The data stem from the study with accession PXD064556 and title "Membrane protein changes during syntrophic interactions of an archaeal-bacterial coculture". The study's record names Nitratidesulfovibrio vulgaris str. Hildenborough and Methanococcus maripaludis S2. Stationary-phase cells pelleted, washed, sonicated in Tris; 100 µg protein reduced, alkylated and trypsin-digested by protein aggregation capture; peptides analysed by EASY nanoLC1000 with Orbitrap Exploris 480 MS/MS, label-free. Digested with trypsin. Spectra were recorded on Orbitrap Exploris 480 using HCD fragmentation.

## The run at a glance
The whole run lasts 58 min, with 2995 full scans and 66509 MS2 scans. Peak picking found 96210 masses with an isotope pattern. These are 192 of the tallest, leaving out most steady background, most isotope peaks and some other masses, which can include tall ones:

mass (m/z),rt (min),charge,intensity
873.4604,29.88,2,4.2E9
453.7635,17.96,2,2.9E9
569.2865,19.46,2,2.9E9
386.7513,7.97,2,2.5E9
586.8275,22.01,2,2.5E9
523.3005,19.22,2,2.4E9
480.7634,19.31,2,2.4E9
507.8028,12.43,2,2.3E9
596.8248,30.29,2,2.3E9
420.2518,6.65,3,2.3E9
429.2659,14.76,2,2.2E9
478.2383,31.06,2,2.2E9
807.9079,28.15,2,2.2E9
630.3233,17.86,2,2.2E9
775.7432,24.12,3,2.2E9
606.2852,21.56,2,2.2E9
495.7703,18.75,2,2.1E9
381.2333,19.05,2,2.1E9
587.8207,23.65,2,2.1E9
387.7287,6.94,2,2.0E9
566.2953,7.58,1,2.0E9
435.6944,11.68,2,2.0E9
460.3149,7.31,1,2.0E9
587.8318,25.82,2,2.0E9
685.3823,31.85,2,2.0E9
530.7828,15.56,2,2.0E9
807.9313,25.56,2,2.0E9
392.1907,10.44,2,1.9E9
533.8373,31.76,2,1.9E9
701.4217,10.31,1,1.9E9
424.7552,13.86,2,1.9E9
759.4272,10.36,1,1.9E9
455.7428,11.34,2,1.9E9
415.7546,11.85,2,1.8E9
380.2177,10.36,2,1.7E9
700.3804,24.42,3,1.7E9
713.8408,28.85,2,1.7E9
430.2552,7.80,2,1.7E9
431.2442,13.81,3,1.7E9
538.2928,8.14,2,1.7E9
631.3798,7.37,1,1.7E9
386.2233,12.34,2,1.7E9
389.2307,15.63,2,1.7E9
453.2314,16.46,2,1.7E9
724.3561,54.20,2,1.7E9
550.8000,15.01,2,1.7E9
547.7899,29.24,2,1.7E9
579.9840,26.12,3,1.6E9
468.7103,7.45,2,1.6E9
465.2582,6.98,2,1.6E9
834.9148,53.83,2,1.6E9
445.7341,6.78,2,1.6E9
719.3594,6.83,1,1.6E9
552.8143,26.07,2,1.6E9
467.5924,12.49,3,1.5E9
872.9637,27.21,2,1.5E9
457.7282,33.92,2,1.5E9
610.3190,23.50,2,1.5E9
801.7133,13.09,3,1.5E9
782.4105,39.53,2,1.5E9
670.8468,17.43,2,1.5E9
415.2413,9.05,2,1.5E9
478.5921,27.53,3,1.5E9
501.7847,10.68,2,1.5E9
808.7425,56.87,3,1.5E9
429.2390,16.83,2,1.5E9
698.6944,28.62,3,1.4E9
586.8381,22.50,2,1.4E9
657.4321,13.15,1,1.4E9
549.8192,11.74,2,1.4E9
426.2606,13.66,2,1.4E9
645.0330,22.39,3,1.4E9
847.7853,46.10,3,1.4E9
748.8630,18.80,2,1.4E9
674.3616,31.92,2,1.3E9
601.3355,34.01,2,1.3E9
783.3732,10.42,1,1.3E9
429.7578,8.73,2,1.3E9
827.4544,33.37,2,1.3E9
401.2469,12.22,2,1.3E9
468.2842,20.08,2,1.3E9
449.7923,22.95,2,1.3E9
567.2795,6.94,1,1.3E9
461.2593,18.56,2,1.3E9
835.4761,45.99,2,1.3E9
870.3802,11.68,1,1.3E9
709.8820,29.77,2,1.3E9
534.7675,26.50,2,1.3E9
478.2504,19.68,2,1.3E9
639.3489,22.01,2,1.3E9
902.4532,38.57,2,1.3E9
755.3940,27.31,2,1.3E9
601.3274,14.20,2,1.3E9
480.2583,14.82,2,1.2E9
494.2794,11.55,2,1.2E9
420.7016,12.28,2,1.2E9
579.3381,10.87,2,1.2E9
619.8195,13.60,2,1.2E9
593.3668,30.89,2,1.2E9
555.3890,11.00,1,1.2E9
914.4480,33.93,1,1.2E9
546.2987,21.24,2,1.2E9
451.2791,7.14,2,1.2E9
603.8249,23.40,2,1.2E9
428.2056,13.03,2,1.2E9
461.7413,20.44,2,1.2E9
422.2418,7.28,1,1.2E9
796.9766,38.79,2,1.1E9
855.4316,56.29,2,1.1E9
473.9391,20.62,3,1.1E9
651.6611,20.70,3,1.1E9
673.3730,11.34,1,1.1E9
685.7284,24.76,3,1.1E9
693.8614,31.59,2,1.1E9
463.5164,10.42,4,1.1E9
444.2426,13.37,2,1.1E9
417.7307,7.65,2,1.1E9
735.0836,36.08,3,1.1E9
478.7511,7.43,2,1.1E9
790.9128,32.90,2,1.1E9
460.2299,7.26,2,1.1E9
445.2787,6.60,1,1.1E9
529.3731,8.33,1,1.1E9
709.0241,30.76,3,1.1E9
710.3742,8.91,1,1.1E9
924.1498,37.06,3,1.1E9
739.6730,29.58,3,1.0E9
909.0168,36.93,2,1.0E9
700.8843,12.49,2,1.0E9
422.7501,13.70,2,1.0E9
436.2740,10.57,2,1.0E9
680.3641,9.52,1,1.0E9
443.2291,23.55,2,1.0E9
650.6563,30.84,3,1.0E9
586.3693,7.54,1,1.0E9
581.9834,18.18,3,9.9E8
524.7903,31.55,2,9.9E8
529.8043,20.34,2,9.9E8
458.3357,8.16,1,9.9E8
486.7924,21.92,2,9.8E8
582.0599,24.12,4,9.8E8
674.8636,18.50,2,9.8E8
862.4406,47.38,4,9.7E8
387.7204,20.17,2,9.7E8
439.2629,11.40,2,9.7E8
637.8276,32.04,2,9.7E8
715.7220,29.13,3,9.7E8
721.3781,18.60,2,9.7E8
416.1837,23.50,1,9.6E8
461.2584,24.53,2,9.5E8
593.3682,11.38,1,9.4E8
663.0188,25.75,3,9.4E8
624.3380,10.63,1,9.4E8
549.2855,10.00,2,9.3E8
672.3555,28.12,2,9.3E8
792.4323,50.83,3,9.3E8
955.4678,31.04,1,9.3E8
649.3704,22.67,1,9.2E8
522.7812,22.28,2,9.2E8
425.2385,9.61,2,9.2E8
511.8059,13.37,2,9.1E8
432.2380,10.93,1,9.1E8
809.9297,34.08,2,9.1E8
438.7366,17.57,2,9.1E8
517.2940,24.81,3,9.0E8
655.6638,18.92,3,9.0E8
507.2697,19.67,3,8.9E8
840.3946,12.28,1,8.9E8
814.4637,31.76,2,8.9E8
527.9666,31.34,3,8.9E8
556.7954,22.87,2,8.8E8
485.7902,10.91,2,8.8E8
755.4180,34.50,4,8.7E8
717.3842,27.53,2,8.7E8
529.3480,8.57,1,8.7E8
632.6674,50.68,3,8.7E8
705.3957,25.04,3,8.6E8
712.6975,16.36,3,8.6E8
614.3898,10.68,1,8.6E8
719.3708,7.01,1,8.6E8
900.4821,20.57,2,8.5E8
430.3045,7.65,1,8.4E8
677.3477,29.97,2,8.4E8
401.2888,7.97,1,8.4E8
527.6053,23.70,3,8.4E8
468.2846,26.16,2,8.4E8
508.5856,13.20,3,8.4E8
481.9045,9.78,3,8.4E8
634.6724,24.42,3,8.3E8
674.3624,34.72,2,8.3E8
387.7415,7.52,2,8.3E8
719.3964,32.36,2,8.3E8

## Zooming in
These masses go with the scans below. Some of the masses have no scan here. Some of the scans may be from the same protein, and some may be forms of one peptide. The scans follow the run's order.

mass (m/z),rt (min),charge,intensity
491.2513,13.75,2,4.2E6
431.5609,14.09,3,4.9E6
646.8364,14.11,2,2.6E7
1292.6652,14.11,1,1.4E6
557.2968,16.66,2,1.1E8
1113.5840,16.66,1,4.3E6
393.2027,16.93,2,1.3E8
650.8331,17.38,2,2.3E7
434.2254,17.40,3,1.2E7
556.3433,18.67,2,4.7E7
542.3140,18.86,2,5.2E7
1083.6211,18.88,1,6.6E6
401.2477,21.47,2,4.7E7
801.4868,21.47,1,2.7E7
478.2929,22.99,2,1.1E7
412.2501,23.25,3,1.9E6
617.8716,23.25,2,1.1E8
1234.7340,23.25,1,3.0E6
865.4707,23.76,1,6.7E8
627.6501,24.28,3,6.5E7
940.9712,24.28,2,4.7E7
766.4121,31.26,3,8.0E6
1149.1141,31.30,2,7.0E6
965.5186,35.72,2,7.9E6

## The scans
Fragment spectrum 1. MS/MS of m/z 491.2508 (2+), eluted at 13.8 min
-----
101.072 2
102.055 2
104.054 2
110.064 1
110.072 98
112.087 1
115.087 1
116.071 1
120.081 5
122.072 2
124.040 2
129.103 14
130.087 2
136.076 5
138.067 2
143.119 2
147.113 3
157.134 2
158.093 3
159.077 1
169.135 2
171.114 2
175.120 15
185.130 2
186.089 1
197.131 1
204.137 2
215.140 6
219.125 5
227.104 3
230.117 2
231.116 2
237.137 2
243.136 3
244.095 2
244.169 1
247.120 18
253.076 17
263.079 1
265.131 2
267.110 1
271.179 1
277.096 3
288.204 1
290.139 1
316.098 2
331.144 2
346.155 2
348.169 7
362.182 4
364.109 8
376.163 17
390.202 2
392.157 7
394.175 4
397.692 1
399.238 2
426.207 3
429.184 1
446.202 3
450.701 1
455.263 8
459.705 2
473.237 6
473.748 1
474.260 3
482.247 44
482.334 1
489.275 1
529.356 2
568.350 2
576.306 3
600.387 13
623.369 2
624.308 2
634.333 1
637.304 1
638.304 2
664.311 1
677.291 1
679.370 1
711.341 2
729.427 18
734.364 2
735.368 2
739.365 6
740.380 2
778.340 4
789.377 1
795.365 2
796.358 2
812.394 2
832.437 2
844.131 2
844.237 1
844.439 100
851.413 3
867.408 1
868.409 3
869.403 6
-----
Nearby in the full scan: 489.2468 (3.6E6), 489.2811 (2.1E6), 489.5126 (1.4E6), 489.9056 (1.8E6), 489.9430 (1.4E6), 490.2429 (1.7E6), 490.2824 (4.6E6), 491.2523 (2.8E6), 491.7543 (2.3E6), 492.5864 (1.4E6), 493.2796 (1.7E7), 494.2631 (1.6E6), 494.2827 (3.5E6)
Peak assignments:
| m/z | ion |
|---|---|
| 482.247 | precursor-H2O^2 |
| 129.103 | y1-H2O |
| 739.365 | y6 |
| 215.140 | a2 |
| 136.076 | Y immonium |
| 868.409 | y7 |
| 147.113 | y1 |
| 243.136 | b2 |
| 576.306 | y5 |
| 102.055 | E immonium |
| 390.202 | y3 |
| 130.087 | y1-NH3 |
| 489.275 | y4 |
What it could be:
- LEYSVNEK (fairly high)

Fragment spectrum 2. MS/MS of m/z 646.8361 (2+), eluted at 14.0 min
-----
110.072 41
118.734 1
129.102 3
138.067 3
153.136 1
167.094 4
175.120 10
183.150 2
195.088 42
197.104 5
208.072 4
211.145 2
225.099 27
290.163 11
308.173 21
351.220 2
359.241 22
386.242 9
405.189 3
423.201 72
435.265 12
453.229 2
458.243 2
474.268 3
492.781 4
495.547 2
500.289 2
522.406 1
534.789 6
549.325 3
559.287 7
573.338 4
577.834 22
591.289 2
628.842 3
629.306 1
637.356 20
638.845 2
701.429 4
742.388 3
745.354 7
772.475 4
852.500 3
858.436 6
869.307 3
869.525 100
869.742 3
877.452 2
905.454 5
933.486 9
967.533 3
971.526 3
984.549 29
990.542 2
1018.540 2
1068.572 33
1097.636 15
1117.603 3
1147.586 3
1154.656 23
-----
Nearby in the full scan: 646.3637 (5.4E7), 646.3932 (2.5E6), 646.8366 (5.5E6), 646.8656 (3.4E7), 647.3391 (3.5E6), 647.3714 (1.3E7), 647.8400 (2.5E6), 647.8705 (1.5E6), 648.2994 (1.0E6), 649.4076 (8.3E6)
Peak assignments:
| m/z | ion |
|---|---|
| 110.072 | H immonium |
| 1068.572 | y10 |
| 225.099 | b2 |
| 175.120 | y1 |
| 745.354 | y7 |
| 559.287 | y5 |
| 534.789 | y10^2 |
| 858.436 | y8 |
| 197.104 | a2 |
| 971.526 | y9 |
| 458.243 | y4 |
What it could be:
- SHPLLADTPGER (high)
Likely interfering peptide: HGIDPAKVDAIR, charge 2, m/z 646.36; its peaks: b2 195.088, b3 308.173, y3 359.241, b4 423.201, y4 474.268, y5 573.338, b6 591.289, y7 772.475, y8 869.525, b9 933.486, y9 984.549, y10 1097.636, b11 1117.603, y11 1154.656

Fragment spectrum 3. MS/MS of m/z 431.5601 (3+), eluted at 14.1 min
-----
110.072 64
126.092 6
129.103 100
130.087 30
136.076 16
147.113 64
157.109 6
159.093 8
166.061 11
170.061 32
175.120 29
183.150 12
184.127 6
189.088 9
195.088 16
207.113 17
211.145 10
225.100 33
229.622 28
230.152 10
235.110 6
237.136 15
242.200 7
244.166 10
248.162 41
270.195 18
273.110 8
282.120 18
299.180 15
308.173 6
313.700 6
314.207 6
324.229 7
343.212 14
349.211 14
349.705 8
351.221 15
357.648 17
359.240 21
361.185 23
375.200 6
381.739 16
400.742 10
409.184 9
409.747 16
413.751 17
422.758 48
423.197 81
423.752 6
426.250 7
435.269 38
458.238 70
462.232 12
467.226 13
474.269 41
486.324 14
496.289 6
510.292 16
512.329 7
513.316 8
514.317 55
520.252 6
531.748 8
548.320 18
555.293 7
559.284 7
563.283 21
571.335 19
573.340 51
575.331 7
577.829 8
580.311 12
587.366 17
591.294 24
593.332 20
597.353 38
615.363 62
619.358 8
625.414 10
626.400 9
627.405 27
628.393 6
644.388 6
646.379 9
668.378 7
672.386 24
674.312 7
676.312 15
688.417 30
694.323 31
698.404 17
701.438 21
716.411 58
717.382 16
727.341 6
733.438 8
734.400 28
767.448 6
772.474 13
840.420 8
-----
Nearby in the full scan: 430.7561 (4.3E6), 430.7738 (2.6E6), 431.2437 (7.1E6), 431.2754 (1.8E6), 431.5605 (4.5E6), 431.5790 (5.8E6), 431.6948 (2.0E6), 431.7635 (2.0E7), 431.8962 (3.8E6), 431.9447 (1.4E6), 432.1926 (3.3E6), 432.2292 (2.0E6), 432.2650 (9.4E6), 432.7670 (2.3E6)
Same neutral mass as scan 2, in a different charge state and at about the same time. Recurring here: scan 2's b2, y1, y4 and y5.
Peak assignments:
| m/z | ion |
|---|---|
| 458.238 | y4 |
| 110.072 | H immonium |
| 225.100 | b2 |
| 175.120 | y1 |
| 229.622 | y4^2 |
| 361.185 | y3 |
| 548.320 | b5 |
| 619.358 | b6 |
| 840.420 | y8-H2O |
| 674.312 | y6 |
| 559.284 | y5 |
| 727.341 | y7-H2O |
| 157.109 | y1-H2O |
What it could be:
- SHPLLADTPGER (high)
Likely interfering peptide: HGIDPAKVDAIR, charge 3, m/z 431.24; its peaks: b2 195.088, b3 308.173, y3 359.240, b4 423.197, y4 474.269, b5 520.252, y5 573.340, b6 591.294, y6 701.438, y7 772.474

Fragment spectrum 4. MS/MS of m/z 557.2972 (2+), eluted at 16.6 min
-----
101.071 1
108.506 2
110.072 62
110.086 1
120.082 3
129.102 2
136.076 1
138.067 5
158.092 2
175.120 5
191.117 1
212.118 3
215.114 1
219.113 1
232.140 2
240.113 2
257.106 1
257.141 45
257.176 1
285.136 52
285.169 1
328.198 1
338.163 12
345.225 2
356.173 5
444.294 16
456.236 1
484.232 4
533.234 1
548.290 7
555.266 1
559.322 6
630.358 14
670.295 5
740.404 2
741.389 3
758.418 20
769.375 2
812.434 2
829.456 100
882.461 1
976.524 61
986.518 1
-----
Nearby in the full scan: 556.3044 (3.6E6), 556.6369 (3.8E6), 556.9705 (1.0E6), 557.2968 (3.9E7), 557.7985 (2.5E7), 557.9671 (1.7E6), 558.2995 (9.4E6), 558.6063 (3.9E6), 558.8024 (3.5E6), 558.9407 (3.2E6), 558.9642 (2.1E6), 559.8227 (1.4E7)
Peak assignments:
| m/z | ion |
|---|---|
| 829.456 | y8 |
| 110.072 | H immonium |
| 976.524 | y9 |
| 285.136 | b2 |
| 257.141 | a2 |
| 758.418 | y7 |
| 444.294 | y4 |
| 630.358 | y6 |
| 338.163 | b3-H2O |
| 548.290 | precursor-H2O^2 |
| 559.322 | y5 |
| 670.295 | b6 |
| 356.173 | b3 |
| 175.120 | y1 |
| 484.232 | b4 |
| 741.389 | y7-NH3 |
| 120.082 | F immonium |
| 232.140 | y2 |
| 345.225 | y3 |
| 812.434 | y8-NH3 |
| 158.092 | y1-NH3 |
| 740.404 | y7-H2O |
| 191.117 | int. FA-CO |
| 328.198 | y3-NH3 |
| 219.113 | int. FA |
| 555.266 | b5 |
| 215.114 | y2-NH3 |
| 456.236 | a4 |
| 101.071 | Q immonium |
What it could be:
- HFAQADVLGR (high)

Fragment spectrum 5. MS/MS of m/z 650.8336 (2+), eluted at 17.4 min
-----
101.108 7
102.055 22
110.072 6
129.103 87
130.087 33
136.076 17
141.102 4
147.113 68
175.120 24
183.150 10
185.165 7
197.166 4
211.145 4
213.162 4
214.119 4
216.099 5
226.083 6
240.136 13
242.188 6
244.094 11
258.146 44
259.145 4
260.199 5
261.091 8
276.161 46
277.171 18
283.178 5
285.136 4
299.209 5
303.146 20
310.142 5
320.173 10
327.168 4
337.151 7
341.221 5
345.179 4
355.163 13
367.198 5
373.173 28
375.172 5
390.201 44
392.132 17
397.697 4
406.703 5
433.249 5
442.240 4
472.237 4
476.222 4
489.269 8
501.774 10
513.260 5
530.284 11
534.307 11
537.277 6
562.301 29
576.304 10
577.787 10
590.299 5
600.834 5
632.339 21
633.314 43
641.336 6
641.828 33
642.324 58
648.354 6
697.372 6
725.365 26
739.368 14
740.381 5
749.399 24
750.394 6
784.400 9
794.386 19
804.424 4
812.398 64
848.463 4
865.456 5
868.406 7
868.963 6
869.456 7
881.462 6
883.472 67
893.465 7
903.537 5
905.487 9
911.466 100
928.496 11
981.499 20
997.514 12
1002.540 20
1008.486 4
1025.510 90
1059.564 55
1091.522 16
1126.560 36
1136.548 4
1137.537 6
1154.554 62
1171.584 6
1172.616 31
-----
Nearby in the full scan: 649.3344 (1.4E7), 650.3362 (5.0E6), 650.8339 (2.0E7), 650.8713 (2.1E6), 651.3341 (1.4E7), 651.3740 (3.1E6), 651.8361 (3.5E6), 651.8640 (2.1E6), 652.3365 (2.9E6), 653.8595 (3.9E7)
Relative to scan 1, this peptide measures about 319.17 Da heavier. The peaks in common include scan 1's y1, y3, y4, y5, y6 and y7. Moved by the same mass: that scan's b2 to 562.301 (b4 here).
Peak assignments:
| m/z | ion |
|---|---|
| 911.466 | b7 |
| 1025.510 | b8 |
| 129.103 | y1-H2O |
| 147.113 | y1 |
| 883.472 | a7 |
| 812.398 | b6 |
| 1154.554 | b9 |
| 642.324 | precursor-NH3^2 |
| 258.146 | y2-H2O |
| 390.201 | y3 |
| 1126.560 | a9 |
| 641.828 | precursor-H2O^2 |
| 130.087 | y1-NH3 |
| 562.301 | b4 |
| 373.173 | y3-NH3 |
| 725.365 | b5 |
| 102.055 | E immonium |
| 981.499 | y8 |
| 303.146 | b2-NH3 |
| 794.386 | b6-H2O |
| 136.076 | Y immonium |
| 739.368 | y6 |
| 997.514 | a8 |
| 244.094 | int. NE |
| 534.307 | a4 |
| 320.173 | b2 |
| 576.304 | y5 |
| 784.400 | a6 |
| 489.269 | y4 |
| 868.406 | y7 |
| 101.108 | K immonium |
| 226.083 | int. NE-H2O |
| 697.372 | a5 |
| 1137.537 | b9-NH3 |
| 216.099 | int. NE-CO |
| 406.703 | b6^2 |
| 513.260 | b8^2 |
| 1008.486 | b8-NH3 |
| 397.697 | b6-H2O^2 |
| 214.119 | int. VN |
| 1136.548 | b9-H2O |
What it could be:
- YRLEYSVNEK (high)

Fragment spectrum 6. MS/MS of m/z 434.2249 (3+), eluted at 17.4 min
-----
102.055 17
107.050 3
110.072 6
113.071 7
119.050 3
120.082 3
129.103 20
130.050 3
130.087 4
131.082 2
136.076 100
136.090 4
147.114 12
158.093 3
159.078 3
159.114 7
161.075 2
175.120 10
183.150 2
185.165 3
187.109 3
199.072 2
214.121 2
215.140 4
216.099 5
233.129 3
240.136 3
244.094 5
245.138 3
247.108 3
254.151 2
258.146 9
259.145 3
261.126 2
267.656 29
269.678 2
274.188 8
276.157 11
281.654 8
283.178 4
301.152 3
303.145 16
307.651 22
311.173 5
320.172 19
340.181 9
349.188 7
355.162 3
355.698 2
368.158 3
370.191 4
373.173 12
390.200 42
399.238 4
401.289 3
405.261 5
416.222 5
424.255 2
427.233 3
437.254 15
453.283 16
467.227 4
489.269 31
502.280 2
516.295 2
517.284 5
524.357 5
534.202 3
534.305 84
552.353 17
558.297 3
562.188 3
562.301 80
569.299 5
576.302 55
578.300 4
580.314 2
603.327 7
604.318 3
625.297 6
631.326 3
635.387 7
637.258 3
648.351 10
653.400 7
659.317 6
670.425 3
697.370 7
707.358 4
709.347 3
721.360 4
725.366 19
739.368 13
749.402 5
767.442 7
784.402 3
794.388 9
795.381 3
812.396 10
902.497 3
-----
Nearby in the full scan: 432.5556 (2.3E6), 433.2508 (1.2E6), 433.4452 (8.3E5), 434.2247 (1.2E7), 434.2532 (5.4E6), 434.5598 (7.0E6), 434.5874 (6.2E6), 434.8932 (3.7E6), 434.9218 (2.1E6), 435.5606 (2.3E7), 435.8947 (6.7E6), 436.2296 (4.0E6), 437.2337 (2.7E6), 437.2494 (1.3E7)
Same neutral mass as scan 5, at another charge and at about the same time. Recurring here: that scan's b4, b5, b6, y1, y3, y4, y5 and y6.
Peak assignments:
| m/z | ion |
|---|---|
| 136.076 | Y immonium |
| 534.305 | a4 |
| 562.301 | b4 |
| 576.302 | y5 |
| 390.200 | y3 |
| 489.269 | y4 |
| 129.103 | y1-H2O |
| 320.172 | b2 |
| 725.366 | b5 |
| 102.055 | E immonium |
| 303.145 | b2-NH3 |
| 739.368 | y6 |
| 147.114 | y1 |
| 373.173 | y3-NH3 |
| 276.157 | y2 |
| 812.396 | b6 |
| 794.388 | b6-H2O |
| 258.146 | y2-H2O |
| 281.654 | b4^2 |
| 697.370 | a5 |
| 159.114 | int. SV-CO |
| 569.299 | y9^2 |
| 244.094 | int. NE |
| 405.261 | a3 |
| 216.099 | int. NE-CO |
| 399.238 | int. RLE |
| 707.358 | b5-H2O |
| 130.087 | y1-NH3 |
| 721.360 | y6-H2O |
| 784.402 | a6 |
| 558.297 | y5-H2O |
| 187.109 | int. SV |
| 245.138 | y4^2 |
| 301.152 | int. SVN |
| 214.121 | int. VN |
What it could be:
- YRLEYSVNEK (high)

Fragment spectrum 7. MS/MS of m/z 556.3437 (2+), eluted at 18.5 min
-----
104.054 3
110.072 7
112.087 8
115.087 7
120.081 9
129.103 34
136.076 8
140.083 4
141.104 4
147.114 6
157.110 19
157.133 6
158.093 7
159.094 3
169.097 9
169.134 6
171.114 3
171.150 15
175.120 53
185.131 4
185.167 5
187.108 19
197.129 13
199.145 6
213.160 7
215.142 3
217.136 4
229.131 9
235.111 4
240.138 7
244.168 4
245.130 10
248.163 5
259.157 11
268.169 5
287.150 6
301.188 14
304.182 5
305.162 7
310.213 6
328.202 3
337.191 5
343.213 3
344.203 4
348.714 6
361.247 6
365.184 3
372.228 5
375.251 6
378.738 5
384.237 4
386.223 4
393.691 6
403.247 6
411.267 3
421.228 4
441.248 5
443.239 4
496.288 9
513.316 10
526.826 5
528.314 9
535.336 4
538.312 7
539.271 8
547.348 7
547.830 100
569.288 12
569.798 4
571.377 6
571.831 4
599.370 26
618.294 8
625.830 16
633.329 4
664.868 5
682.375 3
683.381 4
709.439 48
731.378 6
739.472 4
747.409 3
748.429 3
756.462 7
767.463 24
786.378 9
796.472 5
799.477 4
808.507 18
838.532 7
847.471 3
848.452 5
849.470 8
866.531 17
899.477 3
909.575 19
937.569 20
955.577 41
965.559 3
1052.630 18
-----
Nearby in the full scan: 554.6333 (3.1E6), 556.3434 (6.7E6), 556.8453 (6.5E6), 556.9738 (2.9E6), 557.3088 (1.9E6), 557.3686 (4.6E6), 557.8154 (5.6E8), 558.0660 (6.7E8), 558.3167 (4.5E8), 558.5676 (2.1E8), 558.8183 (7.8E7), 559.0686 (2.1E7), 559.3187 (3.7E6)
Peak assignments:
| m/z | ion |
|---|---|
| 547.830 | precursor-NH3^2 |
| 175.120 | y1 |
| 709.439 | y7 |
| 955.577 | y9 |
| 599.370 | b5 |
| 767.463 | b7 |
| 937.569 | b9 |
| 909.575 | a9 |
| 157.110 | y1-H2O |
| 808.507 | y8 |
| 866.531 | b8 |
| 197.129 | int. VP |
| 513.316 | y5 |
| 229.131 | y2-NH3 |
| 120.081 | F immonium |
| 169.097 | int. PA |
| 496.288 | y5-NH3 |
| 112.087 | R-NH3 immonium |
| 158.093 | y1-NH3 |
| 838.532 | a8 |
| 287.150 | b2-NH3 |
| 375.251 | a3 |
| 403.247 | b3 |
| 571.377 | a5 |
| 348.714 | b6^2 |
| 169.134 | int. VP-CO |
| 268.169 | int. VPA |
| 304.182 | b2 |
| 384.237 | b7^2 |
| 386.223 | b3-NH3 |
| 141.104 | int. PA-CO |
| 171.114 | int. AV |
| 328.202 | y3-NH3 |
What it could be:
- RFVPVPAVAR (high)

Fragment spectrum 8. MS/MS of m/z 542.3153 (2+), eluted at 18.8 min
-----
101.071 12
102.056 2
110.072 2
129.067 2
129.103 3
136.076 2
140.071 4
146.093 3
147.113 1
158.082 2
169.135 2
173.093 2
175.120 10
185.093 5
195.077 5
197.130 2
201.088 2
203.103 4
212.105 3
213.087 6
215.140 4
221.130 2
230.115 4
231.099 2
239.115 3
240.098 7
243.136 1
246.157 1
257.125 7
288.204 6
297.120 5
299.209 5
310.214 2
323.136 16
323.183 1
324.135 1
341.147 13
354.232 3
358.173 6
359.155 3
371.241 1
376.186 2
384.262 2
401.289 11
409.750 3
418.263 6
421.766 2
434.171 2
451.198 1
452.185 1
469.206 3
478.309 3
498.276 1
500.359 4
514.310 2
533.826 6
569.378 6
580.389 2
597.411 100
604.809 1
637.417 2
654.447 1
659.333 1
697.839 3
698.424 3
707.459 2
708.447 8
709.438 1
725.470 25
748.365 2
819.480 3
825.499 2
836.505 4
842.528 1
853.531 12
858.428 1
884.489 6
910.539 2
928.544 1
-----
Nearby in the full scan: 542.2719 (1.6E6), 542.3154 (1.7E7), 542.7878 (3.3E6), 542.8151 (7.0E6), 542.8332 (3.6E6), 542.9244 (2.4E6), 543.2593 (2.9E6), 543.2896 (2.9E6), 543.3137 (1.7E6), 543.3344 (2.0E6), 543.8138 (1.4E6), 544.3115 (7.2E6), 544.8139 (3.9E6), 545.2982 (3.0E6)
Peak assignments:
| m/z | ion |
|---|---|
| 597.411 | y5 |
| 725.470 | y6 |
| 341.147 | b3-H2O |
| 853.531 | y7 |
| 101.071 | Q immonium |
| 401.289 | y3 |
| 175.120 | y1 |
| 708.447 | y6-NH3 |
| 257.125 | int. QQ |
| 288.204 | y2 |
| 358.173 | int. TQQ |
| 213.087 | b2-H2O |
| 299.209 | y5^2 |
| 500.359 | y4 |
| 836.505 | y7-NH3 |
| 230.115 | int. TQ |
| 203.103 | a2 |
| 469.206 | b4-H2O |
| 212.105 | int. TQ-H2O |
| 359.155 | b3 |
| 580.389 | y5-NH3 |
| 197.130 | int. PV |
| 102.056 | a1 |
| 169.135 | int. PV-CO |
| 231.099 | b2 |
| 310.214 | int. PVL |
| 384.262 | y3-NH3 |
What it could be:
- ETQQPVLLR (high)

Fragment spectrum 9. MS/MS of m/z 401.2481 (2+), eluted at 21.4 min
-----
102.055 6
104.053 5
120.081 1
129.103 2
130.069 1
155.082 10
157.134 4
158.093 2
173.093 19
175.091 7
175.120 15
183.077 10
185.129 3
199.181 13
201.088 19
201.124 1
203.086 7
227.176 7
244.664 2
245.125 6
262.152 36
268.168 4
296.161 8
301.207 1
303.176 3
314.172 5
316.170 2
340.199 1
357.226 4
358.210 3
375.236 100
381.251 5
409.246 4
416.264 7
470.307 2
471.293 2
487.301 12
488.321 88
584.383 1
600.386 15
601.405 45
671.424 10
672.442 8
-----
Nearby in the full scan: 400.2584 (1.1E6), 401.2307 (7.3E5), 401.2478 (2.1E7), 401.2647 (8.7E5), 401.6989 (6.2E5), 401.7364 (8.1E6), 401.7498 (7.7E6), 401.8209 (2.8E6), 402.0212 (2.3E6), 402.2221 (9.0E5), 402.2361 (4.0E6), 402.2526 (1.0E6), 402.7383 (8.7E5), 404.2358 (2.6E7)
Peak assignments:
| m/z | ion |
|---|---|
| 375.236 | y3 |
| 488.321 | y4 |
| 601.405 | y5 |
| 262.152 | y2 |
| 173.093 | a2 |
| 201.088 | b2 |
| 175.120 | y1 |
| 199.181 | int. LL-CO |
| 183.077 | b2-H2O |
| 672.442 | y6 |
| 296.161 | b3-H2O |
| 227.176 | int. LL |
| 245.125 | y2-NH3 |
| 102.055 | a1 |
| 314.172 | b3 |
| 409.246 | b4-H2O |
| 157.134 | int. AL-CO |
| 357.226 | y3-H2O |
| 358.210 | y3-NH3 |
| 185.129 | int. AL |
| 158.093 | y1-NH3 |
| 470.307 | y4-H2O |
| 471.293 | y4-NH3 |
| 244.664 | y4^2 |
| 301.207 | y5^2 |
| 201.124 | int. LS |
| 584.383 | y5-NH3 |
What it could be:
- EALLLSR (high)
Likely interfering peptide: MALALGAR, charge 2, m/z 401.74; its peaks: b2 203.086, y3 303.176, b3 316.170, y4 416.264, y5 487.301, y6 600.386, y7 671.424

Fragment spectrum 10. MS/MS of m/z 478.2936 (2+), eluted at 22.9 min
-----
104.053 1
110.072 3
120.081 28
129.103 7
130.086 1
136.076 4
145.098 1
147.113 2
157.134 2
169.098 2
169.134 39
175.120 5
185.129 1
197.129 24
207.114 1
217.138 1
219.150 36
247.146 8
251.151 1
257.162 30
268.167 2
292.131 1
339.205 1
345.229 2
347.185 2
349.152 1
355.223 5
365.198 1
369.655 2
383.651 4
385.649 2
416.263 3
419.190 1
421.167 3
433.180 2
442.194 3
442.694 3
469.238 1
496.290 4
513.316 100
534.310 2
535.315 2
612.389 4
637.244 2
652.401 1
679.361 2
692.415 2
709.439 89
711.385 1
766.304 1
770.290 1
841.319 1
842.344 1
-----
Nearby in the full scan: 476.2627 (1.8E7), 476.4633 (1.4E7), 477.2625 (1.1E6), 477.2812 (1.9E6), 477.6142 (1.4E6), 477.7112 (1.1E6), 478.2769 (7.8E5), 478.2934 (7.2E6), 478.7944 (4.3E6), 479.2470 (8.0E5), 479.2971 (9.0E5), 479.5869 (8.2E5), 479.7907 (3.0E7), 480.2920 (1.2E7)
Against scan 7, this peptide measures about 156.10 Da lighter. Recurring here: that scan's y1, y5 and y7. Moved by the same mass: that scan's b3 to 247.146 (b2 here).
Peak assignments:
| m/z | ion |
|---|---|
| 513.316 | y5 |
| 709.439 | y7 |
| 169.134 | int. VP-CO |
| 219.150 | a2 |
| 257.162 | y5^2 |
| 120.081 | F immonium |
| 197.129 | int. VP |
| 247.146 | b2 |
| 355.223 | y7^2 |
| 175.120 | y1 |
| 496.290 | y5-NH3 |
| 612.389 | y6 |
| 416.263 | y4 |
| 692.415 | b7-H2O |
| 268.167 | int. VPA |
| 169.098 | int. PA |
| 345.229 | y3 |
| 339.205 | int. PAVA |
What it could be:
- FVPVPAVAR (high)

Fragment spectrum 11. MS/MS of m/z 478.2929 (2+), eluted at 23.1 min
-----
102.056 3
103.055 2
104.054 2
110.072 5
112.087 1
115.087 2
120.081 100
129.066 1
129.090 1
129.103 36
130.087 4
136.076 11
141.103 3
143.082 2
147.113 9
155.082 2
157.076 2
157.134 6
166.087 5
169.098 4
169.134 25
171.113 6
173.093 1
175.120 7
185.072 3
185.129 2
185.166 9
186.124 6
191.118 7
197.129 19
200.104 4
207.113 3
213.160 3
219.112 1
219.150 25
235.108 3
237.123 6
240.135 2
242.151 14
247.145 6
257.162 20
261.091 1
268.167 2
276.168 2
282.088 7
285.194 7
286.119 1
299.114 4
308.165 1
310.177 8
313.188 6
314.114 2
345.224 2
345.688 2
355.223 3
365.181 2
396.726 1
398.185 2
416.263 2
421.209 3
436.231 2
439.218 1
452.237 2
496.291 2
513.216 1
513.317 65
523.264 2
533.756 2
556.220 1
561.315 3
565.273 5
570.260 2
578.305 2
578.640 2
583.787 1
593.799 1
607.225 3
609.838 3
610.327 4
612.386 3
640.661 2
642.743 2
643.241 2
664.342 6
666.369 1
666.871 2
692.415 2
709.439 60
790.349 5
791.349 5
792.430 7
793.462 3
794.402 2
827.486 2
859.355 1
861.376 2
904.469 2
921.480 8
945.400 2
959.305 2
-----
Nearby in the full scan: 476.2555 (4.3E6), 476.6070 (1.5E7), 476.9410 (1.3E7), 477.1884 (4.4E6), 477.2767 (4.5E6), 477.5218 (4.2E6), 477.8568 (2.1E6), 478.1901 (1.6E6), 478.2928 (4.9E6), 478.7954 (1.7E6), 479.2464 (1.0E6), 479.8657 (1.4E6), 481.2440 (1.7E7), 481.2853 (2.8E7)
The same precursor as scan 10 and at about the same time. The peaks in common include scan 10's y1, y3, y4, y5, y5^2, y6, y7 and y7^2.
Peak assignments:
| m/z | ion |
|---|---|
| 120.081 | F immonium |
| 513.317 | y5 |
| 709.439 | y7 |
| 169.134 | int. VP-CO |
| 219.150 | a2 |
| 257.162 | y5^2 |
| 197.129 | int. VP |
| 242.151 | int. AVA |
| 175.120 | y1 |
| 171.113 | int. AV |
| 247.145 | b2 |
| 169.098 | int. PA |
| 355.223 | y7^2 |
| 612.386 | y6 |
| 141.103 | int. PA-CO |
| 416.263 | y4 |
| 268.167 | int. VPA |
| 692.415 | b7-H2O |
| 496.291 | y5-NH3 |
| 345.224 | y3 |
| 112.087 | R-NH3 immonium |
What it could be:
- FVPVPAVAR (high)

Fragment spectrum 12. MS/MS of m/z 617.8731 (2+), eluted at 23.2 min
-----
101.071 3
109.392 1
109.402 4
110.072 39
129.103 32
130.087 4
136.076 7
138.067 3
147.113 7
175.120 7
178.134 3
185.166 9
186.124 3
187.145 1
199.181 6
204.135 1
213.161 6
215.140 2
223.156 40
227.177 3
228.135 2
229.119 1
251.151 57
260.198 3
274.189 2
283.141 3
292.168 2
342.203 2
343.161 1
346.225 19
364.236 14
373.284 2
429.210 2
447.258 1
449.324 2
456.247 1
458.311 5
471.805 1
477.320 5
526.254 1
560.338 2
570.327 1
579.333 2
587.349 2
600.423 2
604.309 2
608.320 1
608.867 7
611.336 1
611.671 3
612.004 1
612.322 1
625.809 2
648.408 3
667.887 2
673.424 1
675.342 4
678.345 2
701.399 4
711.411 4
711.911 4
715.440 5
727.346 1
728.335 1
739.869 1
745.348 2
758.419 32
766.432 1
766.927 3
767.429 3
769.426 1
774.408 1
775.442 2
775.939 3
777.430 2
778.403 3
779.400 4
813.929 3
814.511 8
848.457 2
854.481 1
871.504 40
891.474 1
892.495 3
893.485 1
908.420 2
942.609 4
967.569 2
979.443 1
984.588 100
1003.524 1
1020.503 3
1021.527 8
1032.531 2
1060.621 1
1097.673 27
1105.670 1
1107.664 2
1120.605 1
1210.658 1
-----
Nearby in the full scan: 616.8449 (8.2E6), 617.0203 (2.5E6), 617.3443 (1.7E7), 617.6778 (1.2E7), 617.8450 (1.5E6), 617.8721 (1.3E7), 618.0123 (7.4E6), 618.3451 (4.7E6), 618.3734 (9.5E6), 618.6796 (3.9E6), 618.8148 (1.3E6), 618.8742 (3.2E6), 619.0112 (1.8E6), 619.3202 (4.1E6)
Peak assignments:
| m/z | ion |
|---|---|
| 984.588 | y9 |
| 251.151 | b2 |
| 223.156 | a2 |
| 871.504 | y8 |
| 110.072 | H immonium |
| 758.419 | y7 |
| 1097.673 | y10 |
| 346.225 | b3-H2O |
| 364.236 | b3 |
| 185.166 | int. IV-CO |
| 175.120 | y1 |
| 608.867 | precursor-H2O^2 |
| 213.161 | int. IV |
| 199.181 | int. LL-CO |
| 458.311 | y4 |
| 477.320 | b4 |
| 701.399 | y6 |
| 227.177 | int. LL |
| 449.324 | a4 |
| 967.569 | y9-NH3 |
| 777.430 | b7 |
| 587.349 | y5 |
| 274.189 | y2 |
| 570.327 | y5-NH3 |
| 1060.621 | b10 |
| 854.481 | y8-NH3 |
What it could be:
- HLLLGNEAIVR (high)

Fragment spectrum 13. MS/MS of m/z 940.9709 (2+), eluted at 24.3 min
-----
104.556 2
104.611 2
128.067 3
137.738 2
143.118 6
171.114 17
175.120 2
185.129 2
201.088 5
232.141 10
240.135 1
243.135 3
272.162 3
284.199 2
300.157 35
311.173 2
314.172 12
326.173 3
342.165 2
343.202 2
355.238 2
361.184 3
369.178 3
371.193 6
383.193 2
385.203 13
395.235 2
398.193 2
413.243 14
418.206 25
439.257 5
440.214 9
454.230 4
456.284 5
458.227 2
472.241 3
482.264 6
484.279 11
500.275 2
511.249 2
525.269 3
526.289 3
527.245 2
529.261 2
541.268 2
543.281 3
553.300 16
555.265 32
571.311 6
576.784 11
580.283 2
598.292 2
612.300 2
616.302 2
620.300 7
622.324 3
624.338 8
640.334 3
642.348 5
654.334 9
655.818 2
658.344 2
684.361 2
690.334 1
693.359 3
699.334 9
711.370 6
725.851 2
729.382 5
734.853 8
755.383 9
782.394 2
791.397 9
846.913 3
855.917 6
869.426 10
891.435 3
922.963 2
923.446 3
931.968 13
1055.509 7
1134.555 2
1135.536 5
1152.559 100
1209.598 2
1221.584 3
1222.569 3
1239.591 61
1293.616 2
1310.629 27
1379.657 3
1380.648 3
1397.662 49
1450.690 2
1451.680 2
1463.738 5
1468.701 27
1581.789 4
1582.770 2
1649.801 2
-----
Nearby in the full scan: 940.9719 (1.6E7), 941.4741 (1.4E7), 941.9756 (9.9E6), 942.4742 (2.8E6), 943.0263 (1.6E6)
Peak assignments:
| m/z | ion |
|---|---|
| 1152.559 | y10 |
| 1239.591 | y11 |
| 1397.662 | y13 |
| 300.157 | b3 |
| 555.265 | y5 |
| 1468.701 | y14 |
| 1310.629 | y12 |
| 418.206 | y4 |
| 171.114 | b2 |
| 553.300 | b6-H2O |
| 413.243 | b4 |
| 931.968 | precursor-H2O^2 |
| 314.172 | int. AEL |
| 576.784 | y10^2 |
| 484.279 | b5 |
| 232.141 | y2 |
| 869.426 | y8 |
| 755.383 | y7 |
| 699.334 | y13^2 |
| 654.334 | y6 |
| 791.397 | y15^2 |
| 624.338 | b7-H2O |
| 734.853 | y14^2 |
| 620.300 | y11^2 |
| 1055.509 | y9 |
| 855.917 | y16^2 |
| 711.370 | b8-H2O |
| 571.311 | b6 |
| 143.118 | a2 |
| 729.382 | b8 |
| 456.284 | a5 |
| 1463.738 | b14 |
| 642.348 | b7 |
| 1135.536 | y10-NH3 |
| 201.088 | int. AE |
| 1581.789 | y15 |
| 891.435 | y17^2 |
| 1222.569 | y11-NH3 |
| 243.135 | int. EL |
| 846.913 | y16-H2O^2 |
| 1380.648 | y13-NH3 |
| 1379.657 | y13-H2O |
| 1221.584 | y11-H2O |
| 361.184 | y3 |
| 272.162 | a3 |
| 655.818 | y12^2 |
| 175.120 | y1 |
| 1649.801 | b16 |
| 1451.680 | y14-NH3 |
| 185.129 | int. LA |
| 1209.598 | b12-H2O |
| 725.851 | y14-H2O^2 |
| 782.394 | y15-H2O^2 |
| 1134.555 | y10-H2O |
| 1450.690 | y14-H2O |
| 690.334 | y13-H2O^2 |
What it could be:
- VAELASASPWNTVHGEGR (high)

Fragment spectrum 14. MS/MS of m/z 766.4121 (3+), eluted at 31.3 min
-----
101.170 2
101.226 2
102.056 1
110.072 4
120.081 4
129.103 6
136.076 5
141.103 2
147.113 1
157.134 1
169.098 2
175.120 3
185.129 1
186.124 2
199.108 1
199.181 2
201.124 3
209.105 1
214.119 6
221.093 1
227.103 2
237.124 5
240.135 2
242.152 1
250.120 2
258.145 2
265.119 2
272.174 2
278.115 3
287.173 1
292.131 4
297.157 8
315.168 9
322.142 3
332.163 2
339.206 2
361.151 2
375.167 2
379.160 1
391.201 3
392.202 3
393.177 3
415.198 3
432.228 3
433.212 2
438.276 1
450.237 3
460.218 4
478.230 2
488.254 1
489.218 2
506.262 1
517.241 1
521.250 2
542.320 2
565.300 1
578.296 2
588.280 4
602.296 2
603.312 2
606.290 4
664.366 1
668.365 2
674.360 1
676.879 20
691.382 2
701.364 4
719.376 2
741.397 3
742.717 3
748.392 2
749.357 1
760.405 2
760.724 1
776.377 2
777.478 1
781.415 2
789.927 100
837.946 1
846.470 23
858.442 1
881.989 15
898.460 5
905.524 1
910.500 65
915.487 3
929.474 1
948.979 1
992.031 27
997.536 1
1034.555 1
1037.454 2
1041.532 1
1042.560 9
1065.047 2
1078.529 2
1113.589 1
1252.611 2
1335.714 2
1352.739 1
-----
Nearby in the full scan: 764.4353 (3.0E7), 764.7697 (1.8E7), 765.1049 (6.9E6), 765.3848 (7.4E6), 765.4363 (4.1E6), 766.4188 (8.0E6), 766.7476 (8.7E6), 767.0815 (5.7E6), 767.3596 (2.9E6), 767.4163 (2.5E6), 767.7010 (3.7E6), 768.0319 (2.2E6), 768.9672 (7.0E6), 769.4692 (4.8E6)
Peak assignments:
| m/z | ion |
|---|---|
| 789.927 | y14^2 |
| 910.500 | y17^2 |
| 992.031 | y18^2 |
| 846.470 | y15^2 |
| 676.879 | y12^2 |
| 881.989 | y16^2 |
| 1042.560 | y19^2 |
| 315.168 | b4 |
| 297.157 | b4-H2O |
| 214.119 | b3 |
| 237.124 | int. TY-CO |
| 136.076 | Y immonium |
| 898.460 | y7-NH3 |
| 460.218 | b5-H2O |
| 588.280 | b7-H2O |
| 701.364 | b8-H2O |
| 120.081 | F immonium |
| 606.290 | b7 |
| 292.131 | int. YGA |
| 201.124 | int. VT |
| 450.237 | a5 |
| 915.487 | y7 |
| 322.142 | int. TYG |
| 175.120 | y1 |
| 393.177 | int. TYGA |
| 741.397 | y13^2 |
| 719.376 | b8 |
| 542.320 | y4 |
| 265.119 | int. TY |
| 272.174 | y2 |
| 227.103 | int. PE |
| 578.296 | a7 |
| 186.124 | a3 |
| 781.415 | y14-NH3^2 |
| 240.135 | int. PAA |
| 478.230 | b5 |
| 760.405 | precursor-H2O^3 |
| 169.098 | int. PA |
| 691.382 | a8 |
| 1335.714 | y12-NH3 |
| 141.103 | int. PA-CO |
| 668.365 | y12-NH3^2 |
| 339.206 | int. GALP |
| 258.145 | int. GVT |
| 517.241 | b6-H2O |
| 997.536 | y8-NH3 |
| 221.093 | int. YG |
| 185.129 | int. AL |
| 157.134 | int. AL-CO |
| 1352.739 | y12 |
| 287.173 | a4 |
| 565.300 | int. PEPAAV |
| 102.056 | E immonium |
| 242.152 | int. GAL |
| 438.276 | int. PAAVV |
| 199.108 | int. PE-CO |
What it could be:
- GGVTYGALPEPAAVVPFERNPR (high)

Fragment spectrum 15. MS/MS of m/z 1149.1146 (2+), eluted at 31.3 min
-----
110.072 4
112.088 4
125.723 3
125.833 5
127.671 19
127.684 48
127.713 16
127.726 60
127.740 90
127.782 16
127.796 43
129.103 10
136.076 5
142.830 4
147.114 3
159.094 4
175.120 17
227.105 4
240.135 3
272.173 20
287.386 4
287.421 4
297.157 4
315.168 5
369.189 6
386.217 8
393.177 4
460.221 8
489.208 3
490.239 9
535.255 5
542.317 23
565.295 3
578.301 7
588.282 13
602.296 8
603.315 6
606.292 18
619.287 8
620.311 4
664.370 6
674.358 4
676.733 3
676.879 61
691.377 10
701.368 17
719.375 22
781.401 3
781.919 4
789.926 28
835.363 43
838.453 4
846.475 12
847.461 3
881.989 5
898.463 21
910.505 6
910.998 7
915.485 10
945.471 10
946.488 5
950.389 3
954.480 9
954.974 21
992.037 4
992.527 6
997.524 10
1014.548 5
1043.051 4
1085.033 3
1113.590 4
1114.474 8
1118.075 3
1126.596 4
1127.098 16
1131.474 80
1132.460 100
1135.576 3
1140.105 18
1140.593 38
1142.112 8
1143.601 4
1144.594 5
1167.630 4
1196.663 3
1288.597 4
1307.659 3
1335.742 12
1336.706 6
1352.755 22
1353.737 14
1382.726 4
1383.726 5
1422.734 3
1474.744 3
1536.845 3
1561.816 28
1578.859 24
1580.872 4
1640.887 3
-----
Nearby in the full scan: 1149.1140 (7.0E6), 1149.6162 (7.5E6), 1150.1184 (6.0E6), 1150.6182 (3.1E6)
Same neutral mass as scan 14, in a different charge state and at about the same time. Recurring here: scan 14's y7, y12, y12^2, y14^2, y15^2, y16^2, y17^2 and y18^2.
Peak assignments:
| m/z | ion |
|---|---|
| 676.879 | y12^2 |
| 1140.593 | precursor-NH3^2 |
| 1561.816 | y14-NH3 |
| 789.926 | y14^2 |
| 1578.859 | y14 |
| 542.317 | y4 |
| 719.375 | b8 |
| 1352.755 | y12 |
| 898.463 | y7-NH3 |
| 272.173 | y2 |
| 1140.105 | precursor-H2O^2 |
| 606.292 | b7 |
| 175.120 | y1 |
| 701.368 | b8-H2O |
| 588.282 | b7-H2O |
| 846.475 | y15^2 |
| 997.524 | y8-NH3 |
| 915.485 | y7 |
| 691.377 | a8 |
| 945.471 | b10 |
| 386.217 | y3 |
| 460.221 | b5-H2O |
| 910.505 | y17^2 |
| 369.189 | y3-NH3 |
| 315.168 | b4 |
| 535.255 | b6 |
| 881.989 | y16^2 |
| 1014.548 | y8 |
| 1383.726 | b15 iso1 |
| 136.076 | Y immonium |
| 393.177 | int. TYGA |
| 1167.630 | y10-NH3 |
| 992.037 | y18^2 |
| 1382.726 | b15 |
| 112.088 | R-NH3 immonium |
| 297.157 | b4-H2O |
| 240.135 | int. PAA |
What it could be:
- GGVTYGALPEPAAVVPFERNPR (high)

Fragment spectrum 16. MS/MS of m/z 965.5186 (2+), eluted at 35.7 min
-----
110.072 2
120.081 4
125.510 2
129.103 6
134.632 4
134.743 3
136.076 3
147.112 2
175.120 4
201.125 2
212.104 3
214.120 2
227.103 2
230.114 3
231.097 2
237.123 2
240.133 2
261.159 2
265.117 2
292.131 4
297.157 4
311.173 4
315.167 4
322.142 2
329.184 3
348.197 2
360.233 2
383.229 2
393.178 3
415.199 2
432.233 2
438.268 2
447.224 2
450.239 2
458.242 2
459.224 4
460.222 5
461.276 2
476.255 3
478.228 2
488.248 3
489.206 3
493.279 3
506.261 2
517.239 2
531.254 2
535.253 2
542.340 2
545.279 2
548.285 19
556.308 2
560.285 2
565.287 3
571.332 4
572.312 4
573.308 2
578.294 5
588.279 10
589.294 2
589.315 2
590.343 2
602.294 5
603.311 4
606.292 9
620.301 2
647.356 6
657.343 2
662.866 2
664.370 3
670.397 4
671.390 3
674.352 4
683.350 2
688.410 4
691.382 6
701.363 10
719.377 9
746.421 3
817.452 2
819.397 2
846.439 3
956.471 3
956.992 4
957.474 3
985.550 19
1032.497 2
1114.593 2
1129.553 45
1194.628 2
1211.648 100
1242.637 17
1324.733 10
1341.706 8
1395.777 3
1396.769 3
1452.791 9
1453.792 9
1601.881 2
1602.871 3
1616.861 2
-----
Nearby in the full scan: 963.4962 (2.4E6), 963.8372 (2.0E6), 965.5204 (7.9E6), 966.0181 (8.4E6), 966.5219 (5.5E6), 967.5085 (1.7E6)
Against scan 14, the neutral mass is about 367.19 Da lighter. Recurring here: scan 14's b3, b4, b5, b7, b8 and y1. Moved by the same mass, divided by the ion's charge: that scan's y7 to 548.285 (y4 here), y12 to 985.550 (y9 here), y12^2 to 493.279 (y9^2 here), y15^2 to 662.866 (y12^2 here).
Peak assignments:
| m/z | ion |
|---|---|
| 1211.648 | y11 |
| 548.285 | y4 |
| 985.550 | y9 |
| 1324.733 | y12 |
| 588.279 | b7-H2O |
| 701.363 | b8-H2O |
| 606.292 | b7 |
| 1453.792 | y14 iso1 |
| 1452.791 | y14 |
| 719.377 | b8 |
| 647.356 | y5 |
| 691.382 | a8 |
| 578.294 | a7 |
| 460.222 | b5-H2O |
| 175.120 | y1 |
| 315.167 | b4 |
| 120.081 | F immonium |
| 297.157 | b4-H2O |
| 956.992 | precursor-NH3^2 |
| 292.131 | int. YGA |
| 136.076 | Y immonium |
| 1396.769 | y13 iso1 |
| 1395.777 | y13 |
| 393.178 | int. TYGA |
| 746.421 | y6 |
| 493.279 | y9^2 |
| 1114.593 | y10 |
| 214.120 | b3 |
| 450.239 | a5 |
| 201.125 | int. VT |
| 531.254 | y4-NH3 |
| 322.142 | int. TYG |
| 227.103 | int. PE |
| 478.228 | b5 |
| 265.117 | int. TY |
| 517.239 | b6-H2O |
| 237.123 | int. TY-CO |
| 535.253 | b6 |
| 240.133 | int. PAA |
| 1194.628 | y11-NH3 |
| 662.866 | y12^2 |
What it could be:
- GGVTYGALPEPAAVVPFER (high)

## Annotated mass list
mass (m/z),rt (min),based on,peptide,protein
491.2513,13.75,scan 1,LEYSVNEK,Indolepyruvate oxidoreductase subunit IorA (Q72AP1)
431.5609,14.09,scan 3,SHPLLADTPGER,Indolepyruvate oxidoreductase subunit IorA (Q72AP1)
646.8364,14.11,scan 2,SHPLLADTPGER,Indolepyruvate oxidoreductase subunit IorA (Q72AP1)
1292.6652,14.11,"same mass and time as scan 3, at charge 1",SHPLLADTPGER,Indolepyruvate oxidoreductase subunit IorA (Q72AP1)
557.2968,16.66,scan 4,HFAQADVLGR,Indolepyruvate oxidoreductase subunit IorA (Q72AP1)
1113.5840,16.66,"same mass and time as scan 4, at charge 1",HFAQADVLGR,Indolepyruvate oxidoreductase subunit IorA (Q72AP1)
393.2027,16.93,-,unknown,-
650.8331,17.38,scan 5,YRLEYSVNEK,Indolepyruvate oxidoreductase subunit IorA (Q72AP1)
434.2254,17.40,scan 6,YRLEYSVNEK,Indolepyruvate oxidoreductase subunit IorA (Q72AP1)
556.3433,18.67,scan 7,RFVPVPAVAR,Indolepyruvate oxidoreductase subunit IorA (Q72AP1)
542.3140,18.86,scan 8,ETQQPVLLR,Indolepyruvate oxidoreductase subunit IorA (Q72AP1)
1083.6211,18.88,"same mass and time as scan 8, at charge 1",ETQQPVLLR,Indolepyruvate oxidoreductase subunit IorA (Q72AP1)
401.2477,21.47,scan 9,EALLLSR,Indolepyruvate oxidoreductase subunit IorA (Q72AP1)
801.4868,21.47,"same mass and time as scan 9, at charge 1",EALLLSR,Indolepyruvate oxidoreductase subunit IorA (Q72AP1)
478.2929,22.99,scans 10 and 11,FVPVPAVAR,Indolepyruvate oxidoreductase subunit IorA (Q72AP1)
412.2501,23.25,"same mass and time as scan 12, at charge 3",HLLLGNEAIVR,Indolepyruvate oxidoreductase subunit IorA (Q72AP1)
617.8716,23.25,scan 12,HLLLGNEAIVR,Indolepyruvate oxidoreductase subunit IorA (Q72AP1)
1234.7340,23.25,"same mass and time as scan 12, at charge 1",HLLLGNEAIVR,Indolepyruvate oxidoreductase subunit IorA (Q72AP1)
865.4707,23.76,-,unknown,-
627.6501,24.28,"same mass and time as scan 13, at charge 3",VAELASASPWNTVHGEGR,Indolepyruvate oxidoreductase subunit IorA (Q72AP1)
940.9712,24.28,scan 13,VAELASASPWNTVHGEGR,Indolepyruvate oxidoreductase subunit IorA (Q72AP1)
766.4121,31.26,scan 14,GGVTYGALPEPAAVVPFERNPR,Indolepyruvate oxidoreductase subunit IorA (Q72AP1)
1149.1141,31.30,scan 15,GGVTYGALPEPAAVVPFERNPR,Indolepyruvate oxidoreductase subunit IorA (Q72AP1)
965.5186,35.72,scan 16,GGVTYGALPEPAAVVPFER,Indolepyruvate oxidoreductase subunit IorA (Q72AP1)

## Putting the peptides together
- Scans 1, 2, 3, 4, 5, 6, 7, 8, 9, 10, 11, 12, 13, 14, 15 and 16: 12 peptides of Indolepyruvate oxidoreductase subunit IorA (DVU_1951, Q72AP1, Nitratidesulfovibrio vulgaris). These scans cover residues 2-24, 58-67, 156-171, 181-212 and 215-242 of its 616 residues.